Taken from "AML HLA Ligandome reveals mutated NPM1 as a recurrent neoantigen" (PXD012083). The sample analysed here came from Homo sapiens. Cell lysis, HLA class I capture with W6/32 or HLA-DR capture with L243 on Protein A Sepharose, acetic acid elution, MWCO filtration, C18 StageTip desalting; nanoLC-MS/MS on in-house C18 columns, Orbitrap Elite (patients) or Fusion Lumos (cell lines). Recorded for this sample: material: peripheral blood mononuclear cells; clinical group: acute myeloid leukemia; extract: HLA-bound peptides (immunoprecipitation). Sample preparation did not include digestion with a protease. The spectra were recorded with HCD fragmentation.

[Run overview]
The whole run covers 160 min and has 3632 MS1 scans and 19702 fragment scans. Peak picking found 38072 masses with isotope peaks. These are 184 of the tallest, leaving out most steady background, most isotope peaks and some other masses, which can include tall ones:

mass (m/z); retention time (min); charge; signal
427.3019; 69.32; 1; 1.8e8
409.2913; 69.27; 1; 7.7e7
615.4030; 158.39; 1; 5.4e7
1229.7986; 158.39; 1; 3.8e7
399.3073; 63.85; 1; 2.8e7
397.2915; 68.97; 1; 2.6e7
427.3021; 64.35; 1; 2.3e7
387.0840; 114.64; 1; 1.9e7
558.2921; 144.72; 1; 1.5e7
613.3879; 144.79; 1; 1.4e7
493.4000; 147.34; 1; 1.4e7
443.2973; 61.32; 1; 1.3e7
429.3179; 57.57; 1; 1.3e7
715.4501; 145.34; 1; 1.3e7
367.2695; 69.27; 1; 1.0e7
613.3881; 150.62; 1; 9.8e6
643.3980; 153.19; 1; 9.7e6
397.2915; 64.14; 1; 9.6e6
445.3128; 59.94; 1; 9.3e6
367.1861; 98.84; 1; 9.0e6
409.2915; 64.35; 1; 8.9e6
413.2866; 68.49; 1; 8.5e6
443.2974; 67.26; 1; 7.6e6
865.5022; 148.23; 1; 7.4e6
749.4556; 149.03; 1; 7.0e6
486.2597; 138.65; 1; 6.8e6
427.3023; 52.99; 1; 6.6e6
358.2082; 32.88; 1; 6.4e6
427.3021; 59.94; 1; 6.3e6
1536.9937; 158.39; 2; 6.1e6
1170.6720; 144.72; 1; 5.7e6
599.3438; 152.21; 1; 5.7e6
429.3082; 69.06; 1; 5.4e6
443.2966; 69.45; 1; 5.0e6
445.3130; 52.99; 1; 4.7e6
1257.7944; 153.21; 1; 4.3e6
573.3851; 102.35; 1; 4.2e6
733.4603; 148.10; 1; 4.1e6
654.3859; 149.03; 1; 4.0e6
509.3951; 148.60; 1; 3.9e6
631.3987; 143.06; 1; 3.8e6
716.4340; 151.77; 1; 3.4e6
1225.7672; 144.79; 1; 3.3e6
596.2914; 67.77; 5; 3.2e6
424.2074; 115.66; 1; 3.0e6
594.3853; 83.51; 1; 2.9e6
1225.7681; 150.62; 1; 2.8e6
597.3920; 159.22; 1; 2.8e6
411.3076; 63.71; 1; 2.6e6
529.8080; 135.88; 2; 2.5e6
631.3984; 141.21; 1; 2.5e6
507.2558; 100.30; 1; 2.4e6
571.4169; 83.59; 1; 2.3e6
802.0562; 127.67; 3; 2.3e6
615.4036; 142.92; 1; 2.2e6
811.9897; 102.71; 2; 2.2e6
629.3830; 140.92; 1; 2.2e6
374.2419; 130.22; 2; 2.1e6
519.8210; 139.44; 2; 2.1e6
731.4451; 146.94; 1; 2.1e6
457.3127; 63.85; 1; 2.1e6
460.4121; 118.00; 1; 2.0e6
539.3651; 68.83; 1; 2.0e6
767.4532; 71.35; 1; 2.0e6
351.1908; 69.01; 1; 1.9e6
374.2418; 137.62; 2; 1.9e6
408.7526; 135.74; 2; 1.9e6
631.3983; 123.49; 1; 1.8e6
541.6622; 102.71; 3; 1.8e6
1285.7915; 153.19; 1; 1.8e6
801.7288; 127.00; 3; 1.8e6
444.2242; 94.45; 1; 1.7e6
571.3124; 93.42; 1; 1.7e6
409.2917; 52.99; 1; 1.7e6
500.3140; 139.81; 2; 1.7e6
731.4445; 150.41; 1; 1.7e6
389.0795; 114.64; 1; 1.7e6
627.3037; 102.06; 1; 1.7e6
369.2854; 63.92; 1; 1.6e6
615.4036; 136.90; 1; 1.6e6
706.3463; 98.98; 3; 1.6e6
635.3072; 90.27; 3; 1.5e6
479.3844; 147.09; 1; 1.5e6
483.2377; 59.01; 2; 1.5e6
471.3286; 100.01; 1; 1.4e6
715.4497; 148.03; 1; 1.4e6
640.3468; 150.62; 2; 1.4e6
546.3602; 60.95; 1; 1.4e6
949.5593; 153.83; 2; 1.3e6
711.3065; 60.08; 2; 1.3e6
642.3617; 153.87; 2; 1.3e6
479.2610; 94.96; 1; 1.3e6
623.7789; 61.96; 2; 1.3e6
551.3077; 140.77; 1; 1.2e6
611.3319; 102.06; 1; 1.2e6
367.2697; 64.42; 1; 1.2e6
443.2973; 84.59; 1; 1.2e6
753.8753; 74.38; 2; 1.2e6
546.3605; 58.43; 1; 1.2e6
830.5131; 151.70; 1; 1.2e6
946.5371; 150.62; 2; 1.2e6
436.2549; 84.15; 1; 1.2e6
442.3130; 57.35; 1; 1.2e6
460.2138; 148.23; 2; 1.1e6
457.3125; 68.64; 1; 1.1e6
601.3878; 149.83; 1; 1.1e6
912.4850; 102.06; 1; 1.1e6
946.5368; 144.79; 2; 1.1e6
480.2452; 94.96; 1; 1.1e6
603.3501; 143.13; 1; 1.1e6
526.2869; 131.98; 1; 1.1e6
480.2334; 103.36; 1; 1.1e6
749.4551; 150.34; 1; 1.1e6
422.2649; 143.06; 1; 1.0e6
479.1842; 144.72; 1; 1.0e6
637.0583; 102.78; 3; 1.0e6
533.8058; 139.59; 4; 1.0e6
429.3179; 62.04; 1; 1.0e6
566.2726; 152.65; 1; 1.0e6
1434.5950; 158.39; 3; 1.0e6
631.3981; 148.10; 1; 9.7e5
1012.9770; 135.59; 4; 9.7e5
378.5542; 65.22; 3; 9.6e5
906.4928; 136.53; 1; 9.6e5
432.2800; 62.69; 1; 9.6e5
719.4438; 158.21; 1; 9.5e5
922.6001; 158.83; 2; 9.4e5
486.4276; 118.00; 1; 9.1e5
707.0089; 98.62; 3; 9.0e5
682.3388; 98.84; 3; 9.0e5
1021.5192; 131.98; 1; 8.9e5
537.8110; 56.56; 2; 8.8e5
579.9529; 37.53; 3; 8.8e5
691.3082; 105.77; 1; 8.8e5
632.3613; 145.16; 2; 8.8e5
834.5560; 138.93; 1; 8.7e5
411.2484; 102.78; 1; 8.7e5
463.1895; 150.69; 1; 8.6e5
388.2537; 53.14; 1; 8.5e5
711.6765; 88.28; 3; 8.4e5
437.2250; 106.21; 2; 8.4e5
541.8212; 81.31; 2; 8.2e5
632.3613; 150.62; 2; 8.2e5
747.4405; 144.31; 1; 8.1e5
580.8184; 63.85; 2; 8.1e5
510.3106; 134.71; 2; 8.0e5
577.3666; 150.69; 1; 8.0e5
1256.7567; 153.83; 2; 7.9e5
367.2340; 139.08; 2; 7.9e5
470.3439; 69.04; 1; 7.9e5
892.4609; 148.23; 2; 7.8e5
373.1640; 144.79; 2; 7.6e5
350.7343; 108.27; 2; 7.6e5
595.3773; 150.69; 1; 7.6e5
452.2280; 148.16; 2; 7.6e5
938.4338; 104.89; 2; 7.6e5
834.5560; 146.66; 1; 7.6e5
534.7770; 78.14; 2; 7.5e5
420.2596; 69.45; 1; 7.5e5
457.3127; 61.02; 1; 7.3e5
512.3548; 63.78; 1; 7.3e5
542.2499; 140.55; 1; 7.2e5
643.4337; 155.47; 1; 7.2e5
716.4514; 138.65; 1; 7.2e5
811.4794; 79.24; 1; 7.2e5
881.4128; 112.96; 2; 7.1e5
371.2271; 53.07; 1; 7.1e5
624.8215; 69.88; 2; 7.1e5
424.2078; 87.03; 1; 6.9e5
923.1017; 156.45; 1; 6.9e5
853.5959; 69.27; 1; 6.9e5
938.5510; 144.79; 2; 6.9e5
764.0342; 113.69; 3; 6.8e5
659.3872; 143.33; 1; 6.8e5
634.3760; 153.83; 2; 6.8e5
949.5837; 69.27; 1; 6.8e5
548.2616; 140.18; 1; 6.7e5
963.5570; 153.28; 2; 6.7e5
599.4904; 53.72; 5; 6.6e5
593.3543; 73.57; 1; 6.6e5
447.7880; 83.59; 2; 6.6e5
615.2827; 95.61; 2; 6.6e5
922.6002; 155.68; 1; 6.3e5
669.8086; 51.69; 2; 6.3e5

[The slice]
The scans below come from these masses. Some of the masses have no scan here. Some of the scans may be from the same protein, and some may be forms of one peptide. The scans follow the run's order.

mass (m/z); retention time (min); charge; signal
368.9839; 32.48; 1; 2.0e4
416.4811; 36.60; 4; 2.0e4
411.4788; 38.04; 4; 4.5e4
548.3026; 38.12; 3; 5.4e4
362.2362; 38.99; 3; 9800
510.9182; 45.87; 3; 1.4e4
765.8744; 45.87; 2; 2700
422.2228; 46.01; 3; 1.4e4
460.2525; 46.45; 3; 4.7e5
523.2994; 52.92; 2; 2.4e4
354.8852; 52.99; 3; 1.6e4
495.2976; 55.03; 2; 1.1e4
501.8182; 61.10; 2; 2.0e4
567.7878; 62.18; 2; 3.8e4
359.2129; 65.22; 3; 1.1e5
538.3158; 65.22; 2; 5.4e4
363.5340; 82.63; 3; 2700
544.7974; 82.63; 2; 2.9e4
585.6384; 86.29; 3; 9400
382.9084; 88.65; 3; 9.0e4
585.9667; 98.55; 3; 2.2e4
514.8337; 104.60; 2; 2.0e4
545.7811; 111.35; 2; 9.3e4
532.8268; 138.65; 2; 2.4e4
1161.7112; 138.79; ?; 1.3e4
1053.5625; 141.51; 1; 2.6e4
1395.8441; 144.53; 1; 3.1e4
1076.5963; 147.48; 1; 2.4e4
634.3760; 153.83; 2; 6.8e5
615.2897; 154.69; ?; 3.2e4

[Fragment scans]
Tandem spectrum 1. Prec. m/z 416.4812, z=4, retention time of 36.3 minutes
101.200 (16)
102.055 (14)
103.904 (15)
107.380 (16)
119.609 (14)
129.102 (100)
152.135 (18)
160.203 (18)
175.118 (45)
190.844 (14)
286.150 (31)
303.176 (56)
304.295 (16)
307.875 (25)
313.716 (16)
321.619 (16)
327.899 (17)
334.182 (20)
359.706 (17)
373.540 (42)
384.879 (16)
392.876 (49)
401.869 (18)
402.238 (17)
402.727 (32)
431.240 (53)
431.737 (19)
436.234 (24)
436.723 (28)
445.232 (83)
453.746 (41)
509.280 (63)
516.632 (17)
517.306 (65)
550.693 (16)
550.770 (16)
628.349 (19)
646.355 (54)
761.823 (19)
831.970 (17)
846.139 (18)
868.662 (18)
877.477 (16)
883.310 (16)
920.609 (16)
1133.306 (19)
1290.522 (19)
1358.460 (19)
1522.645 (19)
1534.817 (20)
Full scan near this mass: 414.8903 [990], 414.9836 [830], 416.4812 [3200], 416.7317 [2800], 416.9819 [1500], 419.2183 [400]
Best hit: RRYLENGKETLQR
How sure: secure
Peak annotations: 102.055 [Imm-E]; 175.118 [y1]; 286.150 [y2-NH3]; 303.176 [y2]; 436.723 [b7-NH3²⁺]; 445.232 [b7²⁺]; 509.280 [b8²⁺]; 517.306 [y4]; 646.355 [y5]

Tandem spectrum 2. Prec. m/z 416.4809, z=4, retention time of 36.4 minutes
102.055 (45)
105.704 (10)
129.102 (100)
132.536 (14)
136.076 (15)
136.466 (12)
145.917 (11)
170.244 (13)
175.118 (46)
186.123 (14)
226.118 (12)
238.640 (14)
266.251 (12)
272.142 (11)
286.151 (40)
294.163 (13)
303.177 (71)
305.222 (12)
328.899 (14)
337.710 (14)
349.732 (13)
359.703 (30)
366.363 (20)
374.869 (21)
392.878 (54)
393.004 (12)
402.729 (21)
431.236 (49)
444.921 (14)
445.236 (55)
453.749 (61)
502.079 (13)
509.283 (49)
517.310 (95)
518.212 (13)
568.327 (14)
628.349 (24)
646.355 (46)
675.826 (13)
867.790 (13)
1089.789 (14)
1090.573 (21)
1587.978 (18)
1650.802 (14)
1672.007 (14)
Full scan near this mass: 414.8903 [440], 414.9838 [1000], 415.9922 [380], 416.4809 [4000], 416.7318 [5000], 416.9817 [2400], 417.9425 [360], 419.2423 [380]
Same precursor as scan 1 and at about the same time. The peaks in common include that scan's b7²⁺, b8²⁺, y1, y2, y4 and y5.
Best hit: RRYLENGKETLQR
How sure: secure
Peak annotations: 102.055 [Imm-E]; 136.076 [Imm-Y]; 175.118 [y1]; 186.123 [internal GK]; 238.640 [b3²⁺]; 286.151 [y2-NH3]; 303.177 [y2]; 359.703 [b5²⁺]; 445.236 [b7²⁺]; 509.283 [b8²⁺]; 517.310 [y4]; 646.355 [y5]

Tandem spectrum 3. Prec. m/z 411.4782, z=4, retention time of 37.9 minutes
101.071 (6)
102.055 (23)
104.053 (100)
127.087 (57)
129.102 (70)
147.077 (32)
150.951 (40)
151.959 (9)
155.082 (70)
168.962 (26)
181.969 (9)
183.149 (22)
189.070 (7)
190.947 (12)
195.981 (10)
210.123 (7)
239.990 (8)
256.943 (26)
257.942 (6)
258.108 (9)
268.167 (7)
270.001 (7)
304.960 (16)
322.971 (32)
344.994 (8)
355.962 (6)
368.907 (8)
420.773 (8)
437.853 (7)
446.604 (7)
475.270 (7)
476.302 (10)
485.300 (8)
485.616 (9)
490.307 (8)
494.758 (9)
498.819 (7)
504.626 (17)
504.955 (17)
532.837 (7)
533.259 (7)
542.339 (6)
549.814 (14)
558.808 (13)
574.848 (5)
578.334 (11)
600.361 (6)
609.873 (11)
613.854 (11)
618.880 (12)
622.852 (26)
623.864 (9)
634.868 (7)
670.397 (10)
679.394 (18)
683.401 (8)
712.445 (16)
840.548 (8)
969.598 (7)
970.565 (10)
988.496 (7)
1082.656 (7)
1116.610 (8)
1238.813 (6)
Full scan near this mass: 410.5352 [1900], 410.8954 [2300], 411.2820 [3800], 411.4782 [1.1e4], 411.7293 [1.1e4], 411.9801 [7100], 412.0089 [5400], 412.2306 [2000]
Best hit: MGPLKKDRIAKEEGA
How sure: secure
Peak annotations: 102.055 [Imm-E]; 104.053 [Imm-M]; 147.077 [y2]; 189.070 [b2]; 258.108 [y3-H2O]; 268.167 [internal GPL]; 485.616 [y13³⁺]; 494.758 [y9²⁺]; 504.626 [y14³⁺]; 504.955 [y14³⁺ iso1]; 533.259 [y5]; 558.808 [y10²⁺]; 613.854 [y11-H2O²⁺]; 622.852 [y11²⁺]; 670.397 [y12-H2O²⁺]; 679.394 [y12²⁺]; 1116.610 [y10]

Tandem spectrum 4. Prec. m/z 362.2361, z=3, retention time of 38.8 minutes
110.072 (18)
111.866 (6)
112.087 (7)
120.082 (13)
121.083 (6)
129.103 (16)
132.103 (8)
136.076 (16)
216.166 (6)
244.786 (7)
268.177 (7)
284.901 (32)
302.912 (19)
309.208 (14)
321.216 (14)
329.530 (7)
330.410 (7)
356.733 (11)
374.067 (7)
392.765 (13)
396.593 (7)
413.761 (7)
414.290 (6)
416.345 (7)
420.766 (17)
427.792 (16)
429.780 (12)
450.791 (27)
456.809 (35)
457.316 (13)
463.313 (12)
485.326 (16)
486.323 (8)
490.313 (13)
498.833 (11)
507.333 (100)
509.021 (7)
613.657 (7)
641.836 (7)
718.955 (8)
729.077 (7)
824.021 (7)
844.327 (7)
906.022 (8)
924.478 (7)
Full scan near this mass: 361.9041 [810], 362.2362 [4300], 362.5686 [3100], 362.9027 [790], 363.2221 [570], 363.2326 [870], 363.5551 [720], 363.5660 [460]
Best hit: ATKRVRQLL
How sure: secure
Peak annotations: 112.087 [Imm-R-NH3]; 132.103 [y1]; 356.733 [b6²⁺]; 392.765 [y6²⁺]; 420.766 [b7²⁺]; 456.809 [y7²⁺]; 507.333 [y8²⁺]

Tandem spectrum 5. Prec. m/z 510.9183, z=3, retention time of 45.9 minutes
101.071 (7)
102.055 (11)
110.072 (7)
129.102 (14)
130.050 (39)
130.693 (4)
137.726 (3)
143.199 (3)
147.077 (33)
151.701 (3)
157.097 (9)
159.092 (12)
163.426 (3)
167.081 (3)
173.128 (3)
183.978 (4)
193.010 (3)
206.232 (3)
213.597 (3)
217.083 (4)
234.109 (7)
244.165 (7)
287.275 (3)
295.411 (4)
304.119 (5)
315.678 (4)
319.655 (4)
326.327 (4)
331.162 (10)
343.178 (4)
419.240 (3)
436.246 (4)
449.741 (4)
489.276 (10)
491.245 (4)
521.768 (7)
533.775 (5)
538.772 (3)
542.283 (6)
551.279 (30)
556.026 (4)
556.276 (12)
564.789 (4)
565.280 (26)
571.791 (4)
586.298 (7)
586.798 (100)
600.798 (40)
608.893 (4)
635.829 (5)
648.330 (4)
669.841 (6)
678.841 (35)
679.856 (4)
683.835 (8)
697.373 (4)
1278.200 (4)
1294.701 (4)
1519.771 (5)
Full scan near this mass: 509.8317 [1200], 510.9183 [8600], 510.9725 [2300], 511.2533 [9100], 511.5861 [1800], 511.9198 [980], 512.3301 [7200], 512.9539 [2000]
Best hit: WDRNLGRGSSAPSQ
How sure: secure
Peak annotations: 101.071 [Imm-Q]; 130.050 [y1-NH3]; 147.077 [y1]; 159.092 [Imm-W]; 217.083 [y2-NH3]; 234.109 [y2]; 331.162 [y3]; 343.178 [b5²⁺]; 449.741 [b7²⁺]; 521.768 [b9²⁺]; 556.276 [b10-H2O²⁺]; 565.280 [b10²⁺]; 600.798 [b11²⁺]; 683.835 [b13-H2O²⁺]

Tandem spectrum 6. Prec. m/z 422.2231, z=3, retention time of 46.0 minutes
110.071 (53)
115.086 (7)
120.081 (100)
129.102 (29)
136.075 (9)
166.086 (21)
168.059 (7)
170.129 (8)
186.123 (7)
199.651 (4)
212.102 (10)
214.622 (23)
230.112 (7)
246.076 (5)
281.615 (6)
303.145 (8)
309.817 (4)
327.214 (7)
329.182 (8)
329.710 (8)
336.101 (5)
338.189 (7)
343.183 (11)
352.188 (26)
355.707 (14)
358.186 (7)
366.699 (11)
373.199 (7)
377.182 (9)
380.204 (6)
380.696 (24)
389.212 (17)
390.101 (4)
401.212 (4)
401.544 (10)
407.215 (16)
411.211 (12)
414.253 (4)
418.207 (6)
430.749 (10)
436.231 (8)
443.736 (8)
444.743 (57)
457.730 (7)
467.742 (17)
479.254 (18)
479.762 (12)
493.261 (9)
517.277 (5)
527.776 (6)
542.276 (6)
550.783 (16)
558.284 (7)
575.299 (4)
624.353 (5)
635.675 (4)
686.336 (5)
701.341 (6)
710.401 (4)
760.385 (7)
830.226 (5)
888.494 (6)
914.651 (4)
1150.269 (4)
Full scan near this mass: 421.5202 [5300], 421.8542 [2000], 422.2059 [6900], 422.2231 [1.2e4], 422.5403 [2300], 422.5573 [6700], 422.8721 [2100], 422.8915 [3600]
Best hit: RRDFQGKPNF
How sure: secure
Peak annotations: 120.081 [Imm-F]; 166.086 [y1]; 186.123 [internal GK]; 212.102 [internal PN]; 214.622 [b3²⁺]; 343.183 [b5-H2O²⁺]; 352.188 [b5²⁺]; 377.182 [y3]; 380.696 [b6²⁺]; 411.211 [b3-NH3]; 436.231 [b7-NH3²⁺]; 444.743 [b7²⁺]; 558.284 [b4-NH3]; 575.299 [b4]; 686.336 [b5-NH3]; 760.385 [b6]

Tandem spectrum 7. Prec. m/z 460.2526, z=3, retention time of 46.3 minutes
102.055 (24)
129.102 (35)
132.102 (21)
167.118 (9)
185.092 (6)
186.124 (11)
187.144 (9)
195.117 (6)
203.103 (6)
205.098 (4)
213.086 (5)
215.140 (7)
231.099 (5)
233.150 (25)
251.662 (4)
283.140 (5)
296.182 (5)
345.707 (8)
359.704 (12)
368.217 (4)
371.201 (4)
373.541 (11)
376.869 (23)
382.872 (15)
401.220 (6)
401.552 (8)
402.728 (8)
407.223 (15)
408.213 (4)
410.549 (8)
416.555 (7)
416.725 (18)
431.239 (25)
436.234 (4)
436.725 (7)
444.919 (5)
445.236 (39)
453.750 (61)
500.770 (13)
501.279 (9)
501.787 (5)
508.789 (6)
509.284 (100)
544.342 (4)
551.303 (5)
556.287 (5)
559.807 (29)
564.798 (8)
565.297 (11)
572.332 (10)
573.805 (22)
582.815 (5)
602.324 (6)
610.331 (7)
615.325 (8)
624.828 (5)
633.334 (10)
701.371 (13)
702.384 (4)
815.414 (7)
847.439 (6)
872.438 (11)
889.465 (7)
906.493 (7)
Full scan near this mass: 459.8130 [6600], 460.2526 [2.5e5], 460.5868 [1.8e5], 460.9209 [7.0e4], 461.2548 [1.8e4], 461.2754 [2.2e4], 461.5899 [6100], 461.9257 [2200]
Compared with scan 2, this peptide measures about 284.16 Da lighter. Recurring here: scan 2's b5²⁺, b7²⁺ and b8²⁺. Moved by the same mass: scan 2's y4 to 233.150 (y2 here).
Best hit: RRYLENGKETL
How sure: secure
Peak annotations: 102.055 [Imm-E]; 132.102 [y1]; 186.124 [internal GK]; 203.103 [internal ET-CO]; 213.086 [internal ET-H2O]; 215.140 [y2-H2O]; 231.099 [internal ET]; 233.150 [y2]; 296.182 [b2-NH3]; 359.704 [b5²⁺]; 408.213 [b6-NH3²⁺]; 416.725 [b6²⁺]; 436.234 [b7-H2O²⁺]; 436.725 [b7-NH3²⁺]; 445.236 [b7²⁺]; 500.770 [b8-NH3²⁺]; 509.284 [b8²⁺]; 564.798 [b9-H2O²⁺]; 565.297 [b9-NH3²⁺]; 572.332 [b4-NH3]; 573.805 [b9²⁺]; 615.325 [b10-H2O²⁺]; 701.371 [b5-NH3]; 815.414 [b6-NH3]; 872.438 [b7-NH3]; 889.465 [b7]

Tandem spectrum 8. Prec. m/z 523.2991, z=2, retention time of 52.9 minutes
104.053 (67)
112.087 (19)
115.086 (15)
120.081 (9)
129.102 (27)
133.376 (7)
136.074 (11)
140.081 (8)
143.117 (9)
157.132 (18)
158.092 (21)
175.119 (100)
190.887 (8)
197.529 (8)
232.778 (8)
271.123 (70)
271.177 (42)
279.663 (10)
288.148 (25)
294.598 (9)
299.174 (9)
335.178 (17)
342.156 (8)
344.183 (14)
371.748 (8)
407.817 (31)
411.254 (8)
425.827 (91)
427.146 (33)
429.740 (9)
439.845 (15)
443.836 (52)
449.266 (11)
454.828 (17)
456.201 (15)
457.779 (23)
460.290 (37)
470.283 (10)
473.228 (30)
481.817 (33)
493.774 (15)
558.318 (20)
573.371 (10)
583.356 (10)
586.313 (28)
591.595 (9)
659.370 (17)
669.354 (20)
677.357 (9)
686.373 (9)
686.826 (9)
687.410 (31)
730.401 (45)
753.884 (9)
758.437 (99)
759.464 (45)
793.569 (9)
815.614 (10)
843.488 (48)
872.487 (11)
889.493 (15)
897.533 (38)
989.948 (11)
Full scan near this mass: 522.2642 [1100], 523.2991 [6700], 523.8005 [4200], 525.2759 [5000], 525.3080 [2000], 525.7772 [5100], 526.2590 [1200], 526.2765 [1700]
Best hit: MRANITAIR
How sure: secure
Peak annotations: 104.053 [Imm-M]; 112.087 [Imm-R-NH3]; 158.092 [y1-NH3]; 175.119 [y1]; 271.123 [b2-NH3]; 271.177 [y2-NH3]; 288.148 [b2]; 335.178 [b6-H2O²⁺]; 342.156 [b3-NH3]; 344.183 [b6²⁺]; 449.266 [y8-NH3²⁺]; 456.201 [b4-NH3]; 457.779 [y8²⁺]; 460.290 [y4]; 473.228 [b4]; 558.318 [a5]; 573.371 [y5]; 586.313 [b5]; 669.354 [b6-H2O]; 687.410 [y6]; 897.533 [y8-NH3]

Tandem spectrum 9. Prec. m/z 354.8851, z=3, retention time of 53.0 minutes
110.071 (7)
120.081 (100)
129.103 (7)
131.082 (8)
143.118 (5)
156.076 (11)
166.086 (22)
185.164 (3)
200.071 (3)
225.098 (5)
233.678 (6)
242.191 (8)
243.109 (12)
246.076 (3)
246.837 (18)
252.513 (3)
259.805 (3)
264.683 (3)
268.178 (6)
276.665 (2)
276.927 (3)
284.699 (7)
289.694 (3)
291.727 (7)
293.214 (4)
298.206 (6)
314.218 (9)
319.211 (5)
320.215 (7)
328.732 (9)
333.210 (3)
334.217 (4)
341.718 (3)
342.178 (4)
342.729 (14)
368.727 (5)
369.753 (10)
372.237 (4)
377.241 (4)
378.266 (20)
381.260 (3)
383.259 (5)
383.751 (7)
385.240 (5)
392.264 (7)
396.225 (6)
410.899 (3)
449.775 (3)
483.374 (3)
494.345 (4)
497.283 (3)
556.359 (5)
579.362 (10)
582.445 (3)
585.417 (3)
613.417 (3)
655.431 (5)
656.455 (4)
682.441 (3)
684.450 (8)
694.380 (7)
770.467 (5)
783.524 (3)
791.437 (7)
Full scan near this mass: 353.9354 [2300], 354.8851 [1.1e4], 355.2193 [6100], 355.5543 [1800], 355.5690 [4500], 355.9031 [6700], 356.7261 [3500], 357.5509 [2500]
Best hit: KSRKLAVNF
How sure: secure
Peak annotations: 120.081 [Imm-F]; 166.086 [y1]; 298.206 [b5-H2O²⁺]; 334.217 [b6-NH3²⁺]; 342.729 [b6²⁺]; 372.237 [b3]; 383.259 [b7-H2O²⁺]; 383.751 [b7-NH3²⁺]; 392.264 [b7²⁺]; 585.417 [a5]; 613.417 [b5]; 656.455 [a6]; 684.450 [b6]; 783.524 [b7]

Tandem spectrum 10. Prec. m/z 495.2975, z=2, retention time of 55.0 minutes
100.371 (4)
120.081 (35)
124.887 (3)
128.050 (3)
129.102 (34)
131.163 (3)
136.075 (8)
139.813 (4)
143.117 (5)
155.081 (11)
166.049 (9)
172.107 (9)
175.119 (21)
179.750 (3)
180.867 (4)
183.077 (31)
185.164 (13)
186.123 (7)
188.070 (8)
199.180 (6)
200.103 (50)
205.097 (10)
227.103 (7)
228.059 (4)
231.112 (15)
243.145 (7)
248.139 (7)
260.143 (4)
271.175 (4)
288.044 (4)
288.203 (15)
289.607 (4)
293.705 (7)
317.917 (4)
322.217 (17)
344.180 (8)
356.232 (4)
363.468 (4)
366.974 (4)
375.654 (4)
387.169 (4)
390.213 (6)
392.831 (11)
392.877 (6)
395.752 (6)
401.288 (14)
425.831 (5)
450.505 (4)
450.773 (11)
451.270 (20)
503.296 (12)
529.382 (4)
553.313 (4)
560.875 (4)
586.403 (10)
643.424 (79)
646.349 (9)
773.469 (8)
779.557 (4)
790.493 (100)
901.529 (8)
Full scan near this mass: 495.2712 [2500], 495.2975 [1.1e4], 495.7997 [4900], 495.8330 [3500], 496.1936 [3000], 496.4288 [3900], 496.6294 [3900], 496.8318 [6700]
Best hit: AQFGGKILR
How sure: secure
Peak annotations: 120.081 [Imm-F]; 172.107 [a2]; 175.119 [y1]; 183.077 [b2-NH3]; 186.123 [internal GK]; 200.103 [b2]; 205.097 [internal FG]; 243.145 [internal GGK]; 271.175 [y2-NH3]; 288.203 [y2]; 293.705 [y5²⁺]; 322.217 [y6²⁺]; 387.169 [b4-NH3]; 390.213 [internal FGGK]; 395.752 [y7²⁺]; 401.288 [y3]; 451.270 [y8-NH3²⁺]; 529.382 [y4]; 586.403 [y5]; 643.424 [y6]; 773.469 [y7-NH3]; 790.493 [y7]; 901.529 [y8-NH3]

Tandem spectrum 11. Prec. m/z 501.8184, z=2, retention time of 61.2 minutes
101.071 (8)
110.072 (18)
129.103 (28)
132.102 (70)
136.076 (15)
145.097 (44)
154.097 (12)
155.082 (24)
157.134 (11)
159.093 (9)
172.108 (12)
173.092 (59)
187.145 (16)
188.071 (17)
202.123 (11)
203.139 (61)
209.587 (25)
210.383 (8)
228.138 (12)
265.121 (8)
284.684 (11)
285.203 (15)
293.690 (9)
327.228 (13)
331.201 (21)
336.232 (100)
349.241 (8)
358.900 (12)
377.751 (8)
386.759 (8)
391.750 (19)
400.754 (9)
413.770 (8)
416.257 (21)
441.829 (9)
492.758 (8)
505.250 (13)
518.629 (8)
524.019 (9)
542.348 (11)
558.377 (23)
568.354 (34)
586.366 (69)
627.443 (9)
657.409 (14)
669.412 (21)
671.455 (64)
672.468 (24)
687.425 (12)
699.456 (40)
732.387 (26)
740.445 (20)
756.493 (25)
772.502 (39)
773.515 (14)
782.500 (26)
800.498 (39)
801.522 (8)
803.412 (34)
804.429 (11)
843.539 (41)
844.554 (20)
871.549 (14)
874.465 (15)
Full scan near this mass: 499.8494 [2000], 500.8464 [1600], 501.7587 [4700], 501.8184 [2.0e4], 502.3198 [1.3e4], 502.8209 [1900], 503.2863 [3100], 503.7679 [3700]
Best hit: KRISTITAL
How sure: secure
Peak annotations: 132.102 [y1]; 203.139 [y2]; 284.684 [b5-H2O²⁺]; 285.203 [b2]; 293.690 [b5²⁺]; 391.750 [b7-H2O²⁺]; 400.754 [b7²⁺]; 568.354 [b5-H2O]; 586.366 [b5]; 671.455 [a6]; 699.456 [b6]; 772.502 [a7]; 782.500 [b7-H2O]; 800.498 [b7]; 843.539 [a8]; 871.549 [b8]

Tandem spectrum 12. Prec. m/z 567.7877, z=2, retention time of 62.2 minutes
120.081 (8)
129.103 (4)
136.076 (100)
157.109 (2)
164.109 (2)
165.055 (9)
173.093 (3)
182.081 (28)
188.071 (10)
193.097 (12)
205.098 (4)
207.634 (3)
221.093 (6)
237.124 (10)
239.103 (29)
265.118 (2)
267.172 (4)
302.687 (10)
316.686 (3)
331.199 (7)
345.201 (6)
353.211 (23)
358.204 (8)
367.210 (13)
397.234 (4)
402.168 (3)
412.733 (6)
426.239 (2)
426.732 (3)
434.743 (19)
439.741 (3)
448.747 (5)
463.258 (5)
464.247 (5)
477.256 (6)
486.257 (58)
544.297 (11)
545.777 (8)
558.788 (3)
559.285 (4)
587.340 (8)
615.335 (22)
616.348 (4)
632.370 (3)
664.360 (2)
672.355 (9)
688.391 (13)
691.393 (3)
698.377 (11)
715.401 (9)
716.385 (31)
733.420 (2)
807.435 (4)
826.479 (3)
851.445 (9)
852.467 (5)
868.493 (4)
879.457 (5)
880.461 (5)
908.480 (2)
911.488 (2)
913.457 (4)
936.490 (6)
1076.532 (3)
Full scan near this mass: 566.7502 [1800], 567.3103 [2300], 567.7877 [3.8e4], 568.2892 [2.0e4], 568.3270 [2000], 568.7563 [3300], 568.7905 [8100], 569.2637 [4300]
Best hit: RRTFATYGY
How sure: secure
Peak annotations: 120.081 [Imm-F]; 136.076 [Imm-Y]; 173.093 [internal AT]; 182.081 [y1]; 221.093 [y2-H2O]; 237.124 [internal TY-CO]; 239.103 [y2]; 265.118 [internal TY]; 316.686 [b5²⁺]; 358.204 [b6-H2O²⁺]; 367.210 [b6²⁺]; 397.234 [b3-NH3]; 402.168 [y3]; 439.741 [b7-H2O²⁺]; 448.747 [b7²⁺]; 477.256 [b8²⁺]; 544.297 [b4-NH3]; 558.788 [prec-H2O²⁺]; 559.285 [prec-NH3²⁺]; 615.335 [b5-NH3]; 632.370 [b5]; 715.401 [b6-H2O]; 716.385 [b6-NH3]; 733.420 [b6]; 879.457 [b7-NH3]; 880.461 [b7-NH3 iso1]; 936.490 [b8-NH3]

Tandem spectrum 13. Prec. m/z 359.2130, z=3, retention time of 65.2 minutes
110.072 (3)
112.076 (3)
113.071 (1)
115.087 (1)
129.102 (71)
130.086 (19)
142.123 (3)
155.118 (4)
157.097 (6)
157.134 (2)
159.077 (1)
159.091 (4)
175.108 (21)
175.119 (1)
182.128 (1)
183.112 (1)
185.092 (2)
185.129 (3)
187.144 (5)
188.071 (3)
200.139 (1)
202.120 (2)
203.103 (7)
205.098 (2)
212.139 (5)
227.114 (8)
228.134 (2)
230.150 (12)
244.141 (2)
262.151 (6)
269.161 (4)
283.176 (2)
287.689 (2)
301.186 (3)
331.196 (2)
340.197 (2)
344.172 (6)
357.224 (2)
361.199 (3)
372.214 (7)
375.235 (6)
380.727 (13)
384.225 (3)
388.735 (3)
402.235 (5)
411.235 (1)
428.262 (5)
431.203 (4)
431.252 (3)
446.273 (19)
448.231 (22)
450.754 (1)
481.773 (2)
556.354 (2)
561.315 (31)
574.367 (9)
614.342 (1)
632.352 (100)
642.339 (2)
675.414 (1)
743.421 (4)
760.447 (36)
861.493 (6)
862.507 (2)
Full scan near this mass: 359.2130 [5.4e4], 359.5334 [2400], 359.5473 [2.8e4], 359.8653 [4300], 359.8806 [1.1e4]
Best hit: ITTKAISRW
How sure: secure
Peak annotations: 157.134 [internal AI-CO]; 159.091 [Imm-W]; 175.108 [internal TT-CO]; 185.092 [internal TT-H2O]; 185.129 [internal AI]; 187.144 [a2]; 200.139 [internal KA]; 203.103 [internal TT]; 205.098 [y1]; 212.139 [internal TK-H2O]; 230.150 [internal TK]; 244.141 [internal SR]; 283.176 [internal TKA-H2O]; 301.186 [internal TKA]; 331.196 [internal TTK]; 344.172 [y2-NH3]; 357.224 [internal ISR]; 361.199 [y2]; 372.214 [y6-NH3²⁺]; 380.727 [y6²⁺]; 402.235 [internal TTKA]; 428.262 [internal AISR]; 431.203 [y3-NH3]; 431.252 [y7²⁺]; 448.231 [y3]; 481.773 [y8²⁺]; 561.315 [y4]; 614.342 [y5-H2O]; 632.352 [y5]; 743.421 [y6-NH3]; 760.447 [y6]; 861.493 [y7]

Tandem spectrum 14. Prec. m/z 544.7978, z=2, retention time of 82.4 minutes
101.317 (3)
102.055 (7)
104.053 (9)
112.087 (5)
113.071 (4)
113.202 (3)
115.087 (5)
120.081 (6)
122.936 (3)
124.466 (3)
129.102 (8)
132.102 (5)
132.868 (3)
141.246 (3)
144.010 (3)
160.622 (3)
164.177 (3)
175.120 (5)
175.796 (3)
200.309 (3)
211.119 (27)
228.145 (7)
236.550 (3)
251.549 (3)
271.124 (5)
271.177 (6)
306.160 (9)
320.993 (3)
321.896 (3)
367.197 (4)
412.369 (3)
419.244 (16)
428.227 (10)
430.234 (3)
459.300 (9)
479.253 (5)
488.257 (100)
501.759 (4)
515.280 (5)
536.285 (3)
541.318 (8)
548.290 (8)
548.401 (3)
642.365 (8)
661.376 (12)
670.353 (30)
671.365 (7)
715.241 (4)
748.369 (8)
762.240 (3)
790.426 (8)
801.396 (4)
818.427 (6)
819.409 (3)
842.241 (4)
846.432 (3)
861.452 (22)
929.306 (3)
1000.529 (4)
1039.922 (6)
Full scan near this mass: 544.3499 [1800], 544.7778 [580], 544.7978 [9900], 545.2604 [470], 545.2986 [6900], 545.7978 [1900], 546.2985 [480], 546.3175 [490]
Best hit: ARAELEMRL
How sure: secure
Peak annotations: 102.055 [Imm-E]; 104.053 [Imm-M]; 112.087 [Imm-R-NH3]; 132.102 [y1]; 211.119 [b2-NH3]; 228.145 [b2]; 271.177 [y2-NH3]; 419.244 [y3]; 428.227 [b4]; 479.253 [b8²⁺]; 536.285 [prec-NH3²⁺]; 541.318 [b5]; 548.290 [y4]; 661.376 [y5]; 670.353 [b6]; 790.426 [y6]; 801.396 [b7]; 861.452 [y7]; 1000.529 [y8-NH3]

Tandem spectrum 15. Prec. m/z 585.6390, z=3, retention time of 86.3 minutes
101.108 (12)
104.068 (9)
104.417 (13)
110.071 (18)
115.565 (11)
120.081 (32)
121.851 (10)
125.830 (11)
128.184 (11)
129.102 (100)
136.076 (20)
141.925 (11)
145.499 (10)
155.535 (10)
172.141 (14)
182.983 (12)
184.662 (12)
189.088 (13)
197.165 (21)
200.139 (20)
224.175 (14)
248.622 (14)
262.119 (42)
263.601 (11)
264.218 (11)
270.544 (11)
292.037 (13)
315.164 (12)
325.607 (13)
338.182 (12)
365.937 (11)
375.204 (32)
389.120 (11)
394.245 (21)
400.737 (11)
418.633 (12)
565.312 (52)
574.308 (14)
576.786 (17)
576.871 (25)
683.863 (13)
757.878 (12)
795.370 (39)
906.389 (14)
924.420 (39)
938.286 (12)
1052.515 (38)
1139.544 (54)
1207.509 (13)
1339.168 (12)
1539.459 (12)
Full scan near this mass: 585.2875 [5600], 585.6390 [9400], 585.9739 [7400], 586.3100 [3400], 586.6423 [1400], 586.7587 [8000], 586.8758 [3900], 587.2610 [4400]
Best hit: KLFNLSKEDDVRQY
How sure: probable
Peak annotations: 101.108 [a1]; 120.081 [Imm-F]; 136.076 [Imm-Y]; 224.175 [b2-H2O]; 375.204 [internal LFN]; 565.312 [y4]; 795.370 [y6]; 906.389 [y7-H2O]; 924.420 [y7]; 1052.515 [y8]; 1139.544 [y9]

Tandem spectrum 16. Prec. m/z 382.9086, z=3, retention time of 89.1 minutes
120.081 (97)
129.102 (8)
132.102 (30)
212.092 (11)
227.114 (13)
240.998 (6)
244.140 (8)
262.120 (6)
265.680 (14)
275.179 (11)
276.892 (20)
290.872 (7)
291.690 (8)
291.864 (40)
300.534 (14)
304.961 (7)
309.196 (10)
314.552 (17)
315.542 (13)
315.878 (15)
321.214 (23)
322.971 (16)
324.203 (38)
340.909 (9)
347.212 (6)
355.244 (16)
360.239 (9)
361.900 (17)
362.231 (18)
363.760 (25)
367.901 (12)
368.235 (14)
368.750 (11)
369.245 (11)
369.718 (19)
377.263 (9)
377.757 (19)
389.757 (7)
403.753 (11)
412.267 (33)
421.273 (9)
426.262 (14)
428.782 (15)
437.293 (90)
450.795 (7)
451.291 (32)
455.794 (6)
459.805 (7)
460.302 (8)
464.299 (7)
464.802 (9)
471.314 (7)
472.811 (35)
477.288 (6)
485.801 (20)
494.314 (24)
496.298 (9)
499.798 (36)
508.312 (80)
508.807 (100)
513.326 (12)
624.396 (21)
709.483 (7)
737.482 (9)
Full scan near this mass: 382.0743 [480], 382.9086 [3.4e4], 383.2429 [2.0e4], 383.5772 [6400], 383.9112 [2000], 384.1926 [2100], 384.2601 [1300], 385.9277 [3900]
Best hit: SRIRKLFNL
How sure: secure
Peak annotations: 120.081 [Imm-F]; 132.102 [y1]; 227.114 [b2-NH3]; 244.140 [b2]; 321.214 [b5²⁺]; 368.750 [b6-H2O²⁺]; 369.245 [b6-NH3²⁺]; 377.757 [b6²⁺]; 451.291 [b7²⁺]; 496.298 [b4-NH3]; 499.798 [b8-NH3²⁺]; 508.312 [b8²⁺]; 513.326 [b4]; 624.396 [b5-NH3]; 737.482 [b6-NH3]

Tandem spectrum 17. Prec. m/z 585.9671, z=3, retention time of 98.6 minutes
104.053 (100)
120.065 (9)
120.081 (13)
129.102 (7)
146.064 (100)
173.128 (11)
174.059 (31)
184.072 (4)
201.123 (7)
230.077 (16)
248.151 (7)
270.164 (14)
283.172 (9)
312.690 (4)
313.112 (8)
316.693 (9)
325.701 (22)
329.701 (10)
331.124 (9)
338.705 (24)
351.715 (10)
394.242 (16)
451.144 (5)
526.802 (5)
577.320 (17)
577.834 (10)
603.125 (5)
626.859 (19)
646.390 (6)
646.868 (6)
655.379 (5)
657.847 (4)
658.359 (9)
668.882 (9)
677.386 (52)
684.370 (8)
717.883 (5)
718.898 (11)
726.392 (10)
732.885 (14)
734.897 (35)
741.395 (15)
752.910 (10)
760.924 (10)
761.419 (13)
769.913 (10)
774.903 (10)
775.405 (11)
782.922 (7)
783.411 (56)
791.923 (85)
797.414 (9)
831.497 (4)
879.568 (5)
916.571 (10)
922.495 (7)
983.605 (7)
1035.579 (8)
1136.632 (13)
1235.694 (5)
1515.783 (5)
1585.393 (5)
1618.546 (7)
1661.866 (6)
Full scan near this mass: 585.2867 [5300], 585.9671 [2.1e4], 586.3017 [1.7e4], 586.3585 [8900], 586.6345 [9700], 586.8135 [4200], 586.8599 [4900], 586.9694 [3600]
Best hit: [Acetyl]-MNDTVTIRTRKFMT
How sure: secure
Peak annotations: 104.053 [Imm-M]; 120.065 [y1]; 120.081 [Imm-F]; 146.064 [a1]; 173.128 [internal TV-CO]; 174.059 [b1]; 201.123 [internal TV]; 230.077 [internal ND]; 313.112 [internal NDT-H2O]; 331.124 [internal NDT]; 526.802 [y8²⁺]; 577.320 [y9²⁺]; 626.859 [y10²⁺]; 668.882 [y11-NH3²⁺]; 677.386 [y11²⁺]; 726.392 [y12-NH3²⁺]; 734.897 [y12²⁺]; 782.922 [y13-H2O²⁺]; 783.411 [y6]; 791.923 [y13²⁺]; 922.495 [y7-NH3]; 1035.579 [y8-NH3]; 1136.632 [y9-NH3]; 1235.694 [y10-NH3]

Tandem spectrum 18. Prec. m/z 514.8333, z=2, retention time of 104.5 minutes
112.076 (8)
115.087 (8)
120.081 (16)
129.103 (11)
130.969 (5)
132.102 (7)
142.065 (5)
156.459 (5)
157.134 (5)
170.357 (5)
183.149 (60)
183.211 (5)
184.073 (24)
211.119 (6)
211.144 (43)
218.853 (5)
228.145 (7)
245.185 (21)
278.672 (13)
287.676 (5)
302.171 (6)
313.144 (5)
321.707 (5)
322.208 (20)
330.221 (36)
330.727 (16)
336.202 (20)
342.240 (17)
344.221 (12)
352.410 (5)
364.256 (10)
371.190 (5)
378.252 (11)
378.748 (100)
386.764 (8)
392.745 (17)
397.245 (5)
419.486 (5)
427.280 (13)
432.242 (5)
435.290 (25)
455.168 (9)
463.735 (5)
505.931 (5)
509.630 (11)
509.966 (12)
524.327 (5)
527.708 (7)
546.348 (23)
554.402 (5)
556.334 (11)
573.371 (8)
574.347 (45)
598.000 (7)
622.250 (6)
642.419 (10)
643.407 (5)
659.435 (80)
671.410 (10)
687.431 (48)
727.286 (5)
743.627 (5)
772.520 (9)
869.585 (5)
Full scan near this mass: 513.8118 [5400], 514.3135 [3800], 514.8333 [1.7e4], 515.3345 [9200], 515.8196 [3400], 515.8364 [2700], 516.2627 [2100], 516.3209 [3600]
Best hit: ARAKFIPLI
How sure: secure
Peak annotations: 120.081 [Imm-F]; 132.102 [y1]; 211.119 [b2-NH3]; 228.145 [b2]; 245.185 [y2]; 278.672 [b5-H2O²⁺]; 287.676 [b5²⁺]; 342.240 [y3]; 344.221 [b6²⁺]; 392.745 [b7²⁺]; 427.280 [b4]; 546.348 [a5]; 556.334 [b5-H2O]; 574.347 [b5]; 659.435 [a6]; 687.431 [b6]

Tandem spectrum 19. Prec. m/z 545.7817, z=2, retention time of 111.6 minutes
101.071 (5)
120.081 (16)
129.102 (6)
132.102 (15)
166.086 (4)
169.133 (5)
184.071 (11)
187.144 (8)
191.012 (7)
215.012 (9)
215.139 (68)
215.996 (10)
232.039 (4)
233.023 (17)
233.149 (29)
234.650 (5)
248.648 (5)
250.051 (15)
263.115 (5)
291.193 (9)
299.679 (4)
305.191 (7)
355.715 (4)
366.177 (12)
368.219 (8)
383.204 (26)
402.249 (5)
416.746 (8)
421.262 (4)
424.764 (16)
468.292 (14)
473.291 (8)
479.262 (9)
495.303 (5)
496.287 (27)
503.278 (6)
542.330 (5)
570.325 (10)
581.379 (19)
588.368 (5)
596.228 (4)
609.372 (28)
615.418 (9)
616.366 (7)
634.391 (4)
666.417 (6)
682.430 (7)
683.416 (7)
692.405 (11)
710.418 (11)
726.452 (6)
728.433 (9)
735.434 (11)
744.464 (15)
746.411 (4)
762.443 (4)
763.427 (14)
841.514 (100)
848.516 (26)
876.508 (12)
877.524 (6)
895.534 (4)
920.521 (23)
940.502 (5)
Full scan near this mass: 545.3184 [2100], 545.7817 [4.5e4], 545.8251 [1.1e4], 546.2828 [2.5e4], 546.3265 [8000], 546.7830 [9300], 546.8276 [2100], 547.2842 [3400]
Best hit: no peptide assigned

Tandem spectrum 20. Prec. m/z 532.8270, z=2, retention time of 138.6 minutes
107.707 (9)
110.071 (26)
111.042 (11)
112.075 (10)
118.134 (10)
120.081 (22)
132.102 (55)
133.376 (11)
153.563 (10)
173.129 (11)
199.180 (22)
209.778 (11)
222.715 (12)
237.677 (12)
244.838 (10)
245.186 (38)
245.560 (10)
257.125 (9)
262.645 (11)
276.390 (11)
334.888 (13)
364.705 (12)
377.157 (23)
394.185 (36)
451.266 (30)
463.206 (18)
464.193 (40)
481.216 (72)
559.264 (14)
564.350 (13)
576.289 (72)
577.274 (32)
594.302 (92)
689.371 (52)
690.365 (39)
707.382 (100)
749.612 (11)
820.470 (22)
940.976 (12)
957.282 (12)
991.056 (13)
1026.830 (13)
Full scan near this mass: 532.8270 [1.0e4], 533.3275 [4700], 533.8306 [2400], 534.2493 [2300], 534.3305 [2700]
Best hit: QQHSILLLL
How sure: secure
Peak annotations: 110.071 [Imm-H]; 132.102 [y1]; 245.186 [y2]; 257.125 [b2]; 377.157 [b3-NH3]; 394.185 [b3]; 451.266 [internal HSIL]; 463.206 [b4-H2O]; 464.193 [b4-NH3]; 481.216 [b4]; 576.289 [b5-H2O]; 577.274 [b5-NH3]; 594.302 [b5]; 689.371 [b6-H2O]; 690.365 [b6-NH3]; 707.382 [b6]; 820.470 [b7]

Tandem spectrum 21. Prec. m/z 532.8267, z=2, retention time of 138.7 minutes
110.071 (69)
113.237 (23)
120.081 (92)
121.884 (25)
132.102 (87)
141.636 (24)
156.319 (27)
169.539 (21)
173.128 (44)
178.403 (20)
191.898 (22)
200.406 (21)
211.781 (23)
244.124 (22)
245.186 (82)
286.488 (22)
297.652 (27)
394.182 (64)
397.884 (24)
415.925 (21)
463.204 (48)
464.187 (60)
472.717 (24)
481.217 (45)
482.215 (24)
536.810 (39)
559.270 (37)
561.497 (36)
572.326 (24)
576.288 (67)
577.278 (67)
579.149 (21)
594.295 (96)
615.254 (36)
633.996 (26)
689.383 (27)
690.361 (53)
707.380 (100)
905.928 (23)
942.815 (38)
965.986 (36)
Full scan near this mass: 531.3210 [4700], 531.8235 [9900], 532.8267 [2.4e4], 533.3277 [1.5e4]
Same precursor as scan 20 and at about the same time. The peaks in common include scan 20's b3, b4, b5, b6, y1 and y2.
Best hit: QQHSILLLL
How sure: secure
Peak annotations: 110.071 [Imm-H]; 132.102 [y1]; 245.186 [y2]; 297.652 [b5²⁺]; 394.182 [b3]; 463.204 [b4-H2O]; 464.187 [b4-NH3]; 481.217 [b4]; 576.288 [b5-H2O]; 577.278 [b5-NH3]; 594.295 [b5]; 690.361 [b6-NH3]; 707.380 [b6]

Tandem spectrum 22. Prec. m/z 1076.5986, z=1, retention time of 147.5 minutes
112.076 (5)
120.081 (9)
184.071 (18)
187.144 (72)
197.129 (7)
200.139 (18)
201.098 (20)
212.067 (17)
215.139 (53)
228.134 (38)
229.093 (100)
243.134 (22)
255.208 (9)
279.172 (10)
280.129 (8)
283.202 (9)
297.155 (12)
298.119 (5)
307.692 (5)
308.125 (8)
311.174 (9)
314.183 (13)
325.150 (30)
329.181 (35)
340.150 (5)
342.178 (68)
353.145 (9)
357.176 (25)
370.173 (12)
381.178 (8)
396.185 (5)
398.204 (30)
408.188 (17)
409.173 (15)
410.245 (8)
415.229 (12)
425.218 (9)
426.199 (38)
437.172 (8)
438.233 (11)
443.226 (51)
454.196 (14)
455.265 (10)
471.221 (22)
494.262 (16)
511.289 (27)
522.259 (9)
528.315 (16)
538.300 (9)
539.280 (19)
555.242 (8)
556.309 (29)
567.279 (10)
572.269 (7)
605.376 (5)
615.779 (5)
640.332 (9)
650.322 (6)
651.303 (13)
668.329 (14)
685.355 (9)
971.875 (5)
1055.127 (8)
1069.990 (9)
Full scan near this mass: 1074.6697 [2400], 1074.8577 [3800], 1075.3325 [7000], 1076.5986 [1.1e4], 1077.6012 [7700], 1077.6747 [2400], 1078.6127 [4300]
Best hit: TLNNLEIFL
How sure: secure
Peak annotations: 120.081 [Imm-F]; 187.144 [a2]; 215.139 [b2]; 279.172 [y2]; 329.181 [b3]; 342.178 [internal LNN]; 357.176 [internal NLE]; 415.229 [a4]; 425.218 [b4-H2O]; 426.199 [b4-NH3]; 443.226 [b4]; 455.265 [internal LNNL]; 471.221 [internal NNLE]; 528.315 [a5]; 538.300 [b5-H2O]; 539.280 [b5-NH3]; 556.309 [b5]; 668.329 [b6-NH3]; 685.355 [b6]

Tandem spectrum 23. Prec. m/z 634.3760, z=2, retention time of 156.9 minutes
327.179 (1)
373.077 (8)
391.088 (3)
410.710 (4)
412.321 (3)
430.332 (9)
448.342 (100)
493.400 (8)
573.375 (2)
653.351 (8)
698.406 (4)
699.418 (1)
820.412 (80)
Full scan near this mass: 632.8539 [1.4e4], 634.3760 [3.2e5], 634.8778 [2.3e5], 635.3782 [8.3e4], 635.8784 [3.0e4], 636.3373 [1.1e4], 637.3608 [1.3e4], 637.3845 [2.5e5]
Best hit: not identified

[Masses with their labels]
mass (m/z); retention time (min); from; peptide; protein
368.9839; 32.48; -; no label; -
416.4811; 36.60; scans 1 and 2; RRYLENGKETLQR; HLA-A (or a close relative)
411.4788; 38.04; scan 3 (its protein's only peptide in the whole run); MGPLKKDRIAKEEGA; RPL3 (rests on one peptide)
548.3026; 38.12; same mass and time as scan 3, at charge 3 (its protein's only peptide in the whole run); MGPLKKDRIAKEEGA; RPL3 (rests on one peptide)
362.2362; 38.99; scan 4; ATKRVRQLL; GOLPH3
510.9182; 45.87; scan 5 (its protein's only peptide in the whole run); WDRNLGRGSSAPSQ; BAD (rests on one peptide)
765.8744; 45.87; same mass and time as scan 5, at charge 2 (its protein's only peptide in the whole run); WDRNLGRGSSAPSQ; BAD (rests on one peptide)
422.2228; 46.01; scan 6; RRDFQGKPNF; GUCY1A1
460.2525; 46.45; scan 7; RRYLENGKETL; HLA-A (or a close relative)
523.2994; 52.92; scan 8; MRANITAIR; CCT3
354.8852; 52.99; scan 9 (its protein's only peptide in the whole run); KSRKLAVNF; XRN1 (rests on one peptide)
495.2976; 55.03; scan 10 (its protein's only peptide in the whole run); AQFGGKILR; PHRF1 (rests on one peptide)
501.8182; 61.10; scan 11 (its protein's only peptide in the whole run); KRISTITAL; RSF1 (rests on one peptide)
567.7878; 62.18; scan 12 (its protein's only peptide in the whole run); RRTFATYGY; CDC40 (rests on one peptide)
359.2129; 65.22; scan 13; ITTKAISRW; CCT3
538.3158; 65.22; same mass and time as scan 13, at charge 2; ITTKAISRW; CCT3
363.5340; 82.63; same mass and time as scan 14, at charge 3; ARAELEMRL; NUMA1
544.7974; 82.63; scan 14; ARAELEMRL; NUMA1
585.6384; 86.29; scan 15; KLFNLSKEDDVRQY; RPS6
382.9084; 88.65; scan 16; SRIRKLFNL; RPS6
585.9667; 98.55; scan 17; [Acetyl]-MNDTVTIRTRKFMT; RPS24
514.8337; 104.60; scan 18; ARAKFIPLI; RRN3
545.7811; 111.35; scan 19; no label; -
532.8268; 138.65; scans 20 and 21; QQHSILLLL; GTF3C1
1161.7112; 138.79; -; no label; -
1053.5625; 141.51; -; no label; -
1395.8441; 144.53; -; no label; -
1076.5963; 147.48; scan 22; TLNNLEIFL; MSH6
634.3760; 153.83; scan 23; no label; -
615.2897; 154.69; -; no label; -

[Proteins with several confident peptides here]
- Scans 1, 2 and 7: 2 peptides of HLA class I histocompatibility antigen, A alpha chain (HLA-A, P04439). These scans cover residues 193-205 of its 365 residues. Each could also come from a close relative.
- Scans 8 and 13: 2 peptides of T-complex protein 1 subunit gamma (CCT3, P49368). These scans cover residues 160-168 and 305-313 of its 545 residues.
- Scans 15 and 16: 2 peptides of Small ribosomal subunit protein eS6 (RPS6, P62753). These scans cover residues 139-156 of its 249 residues.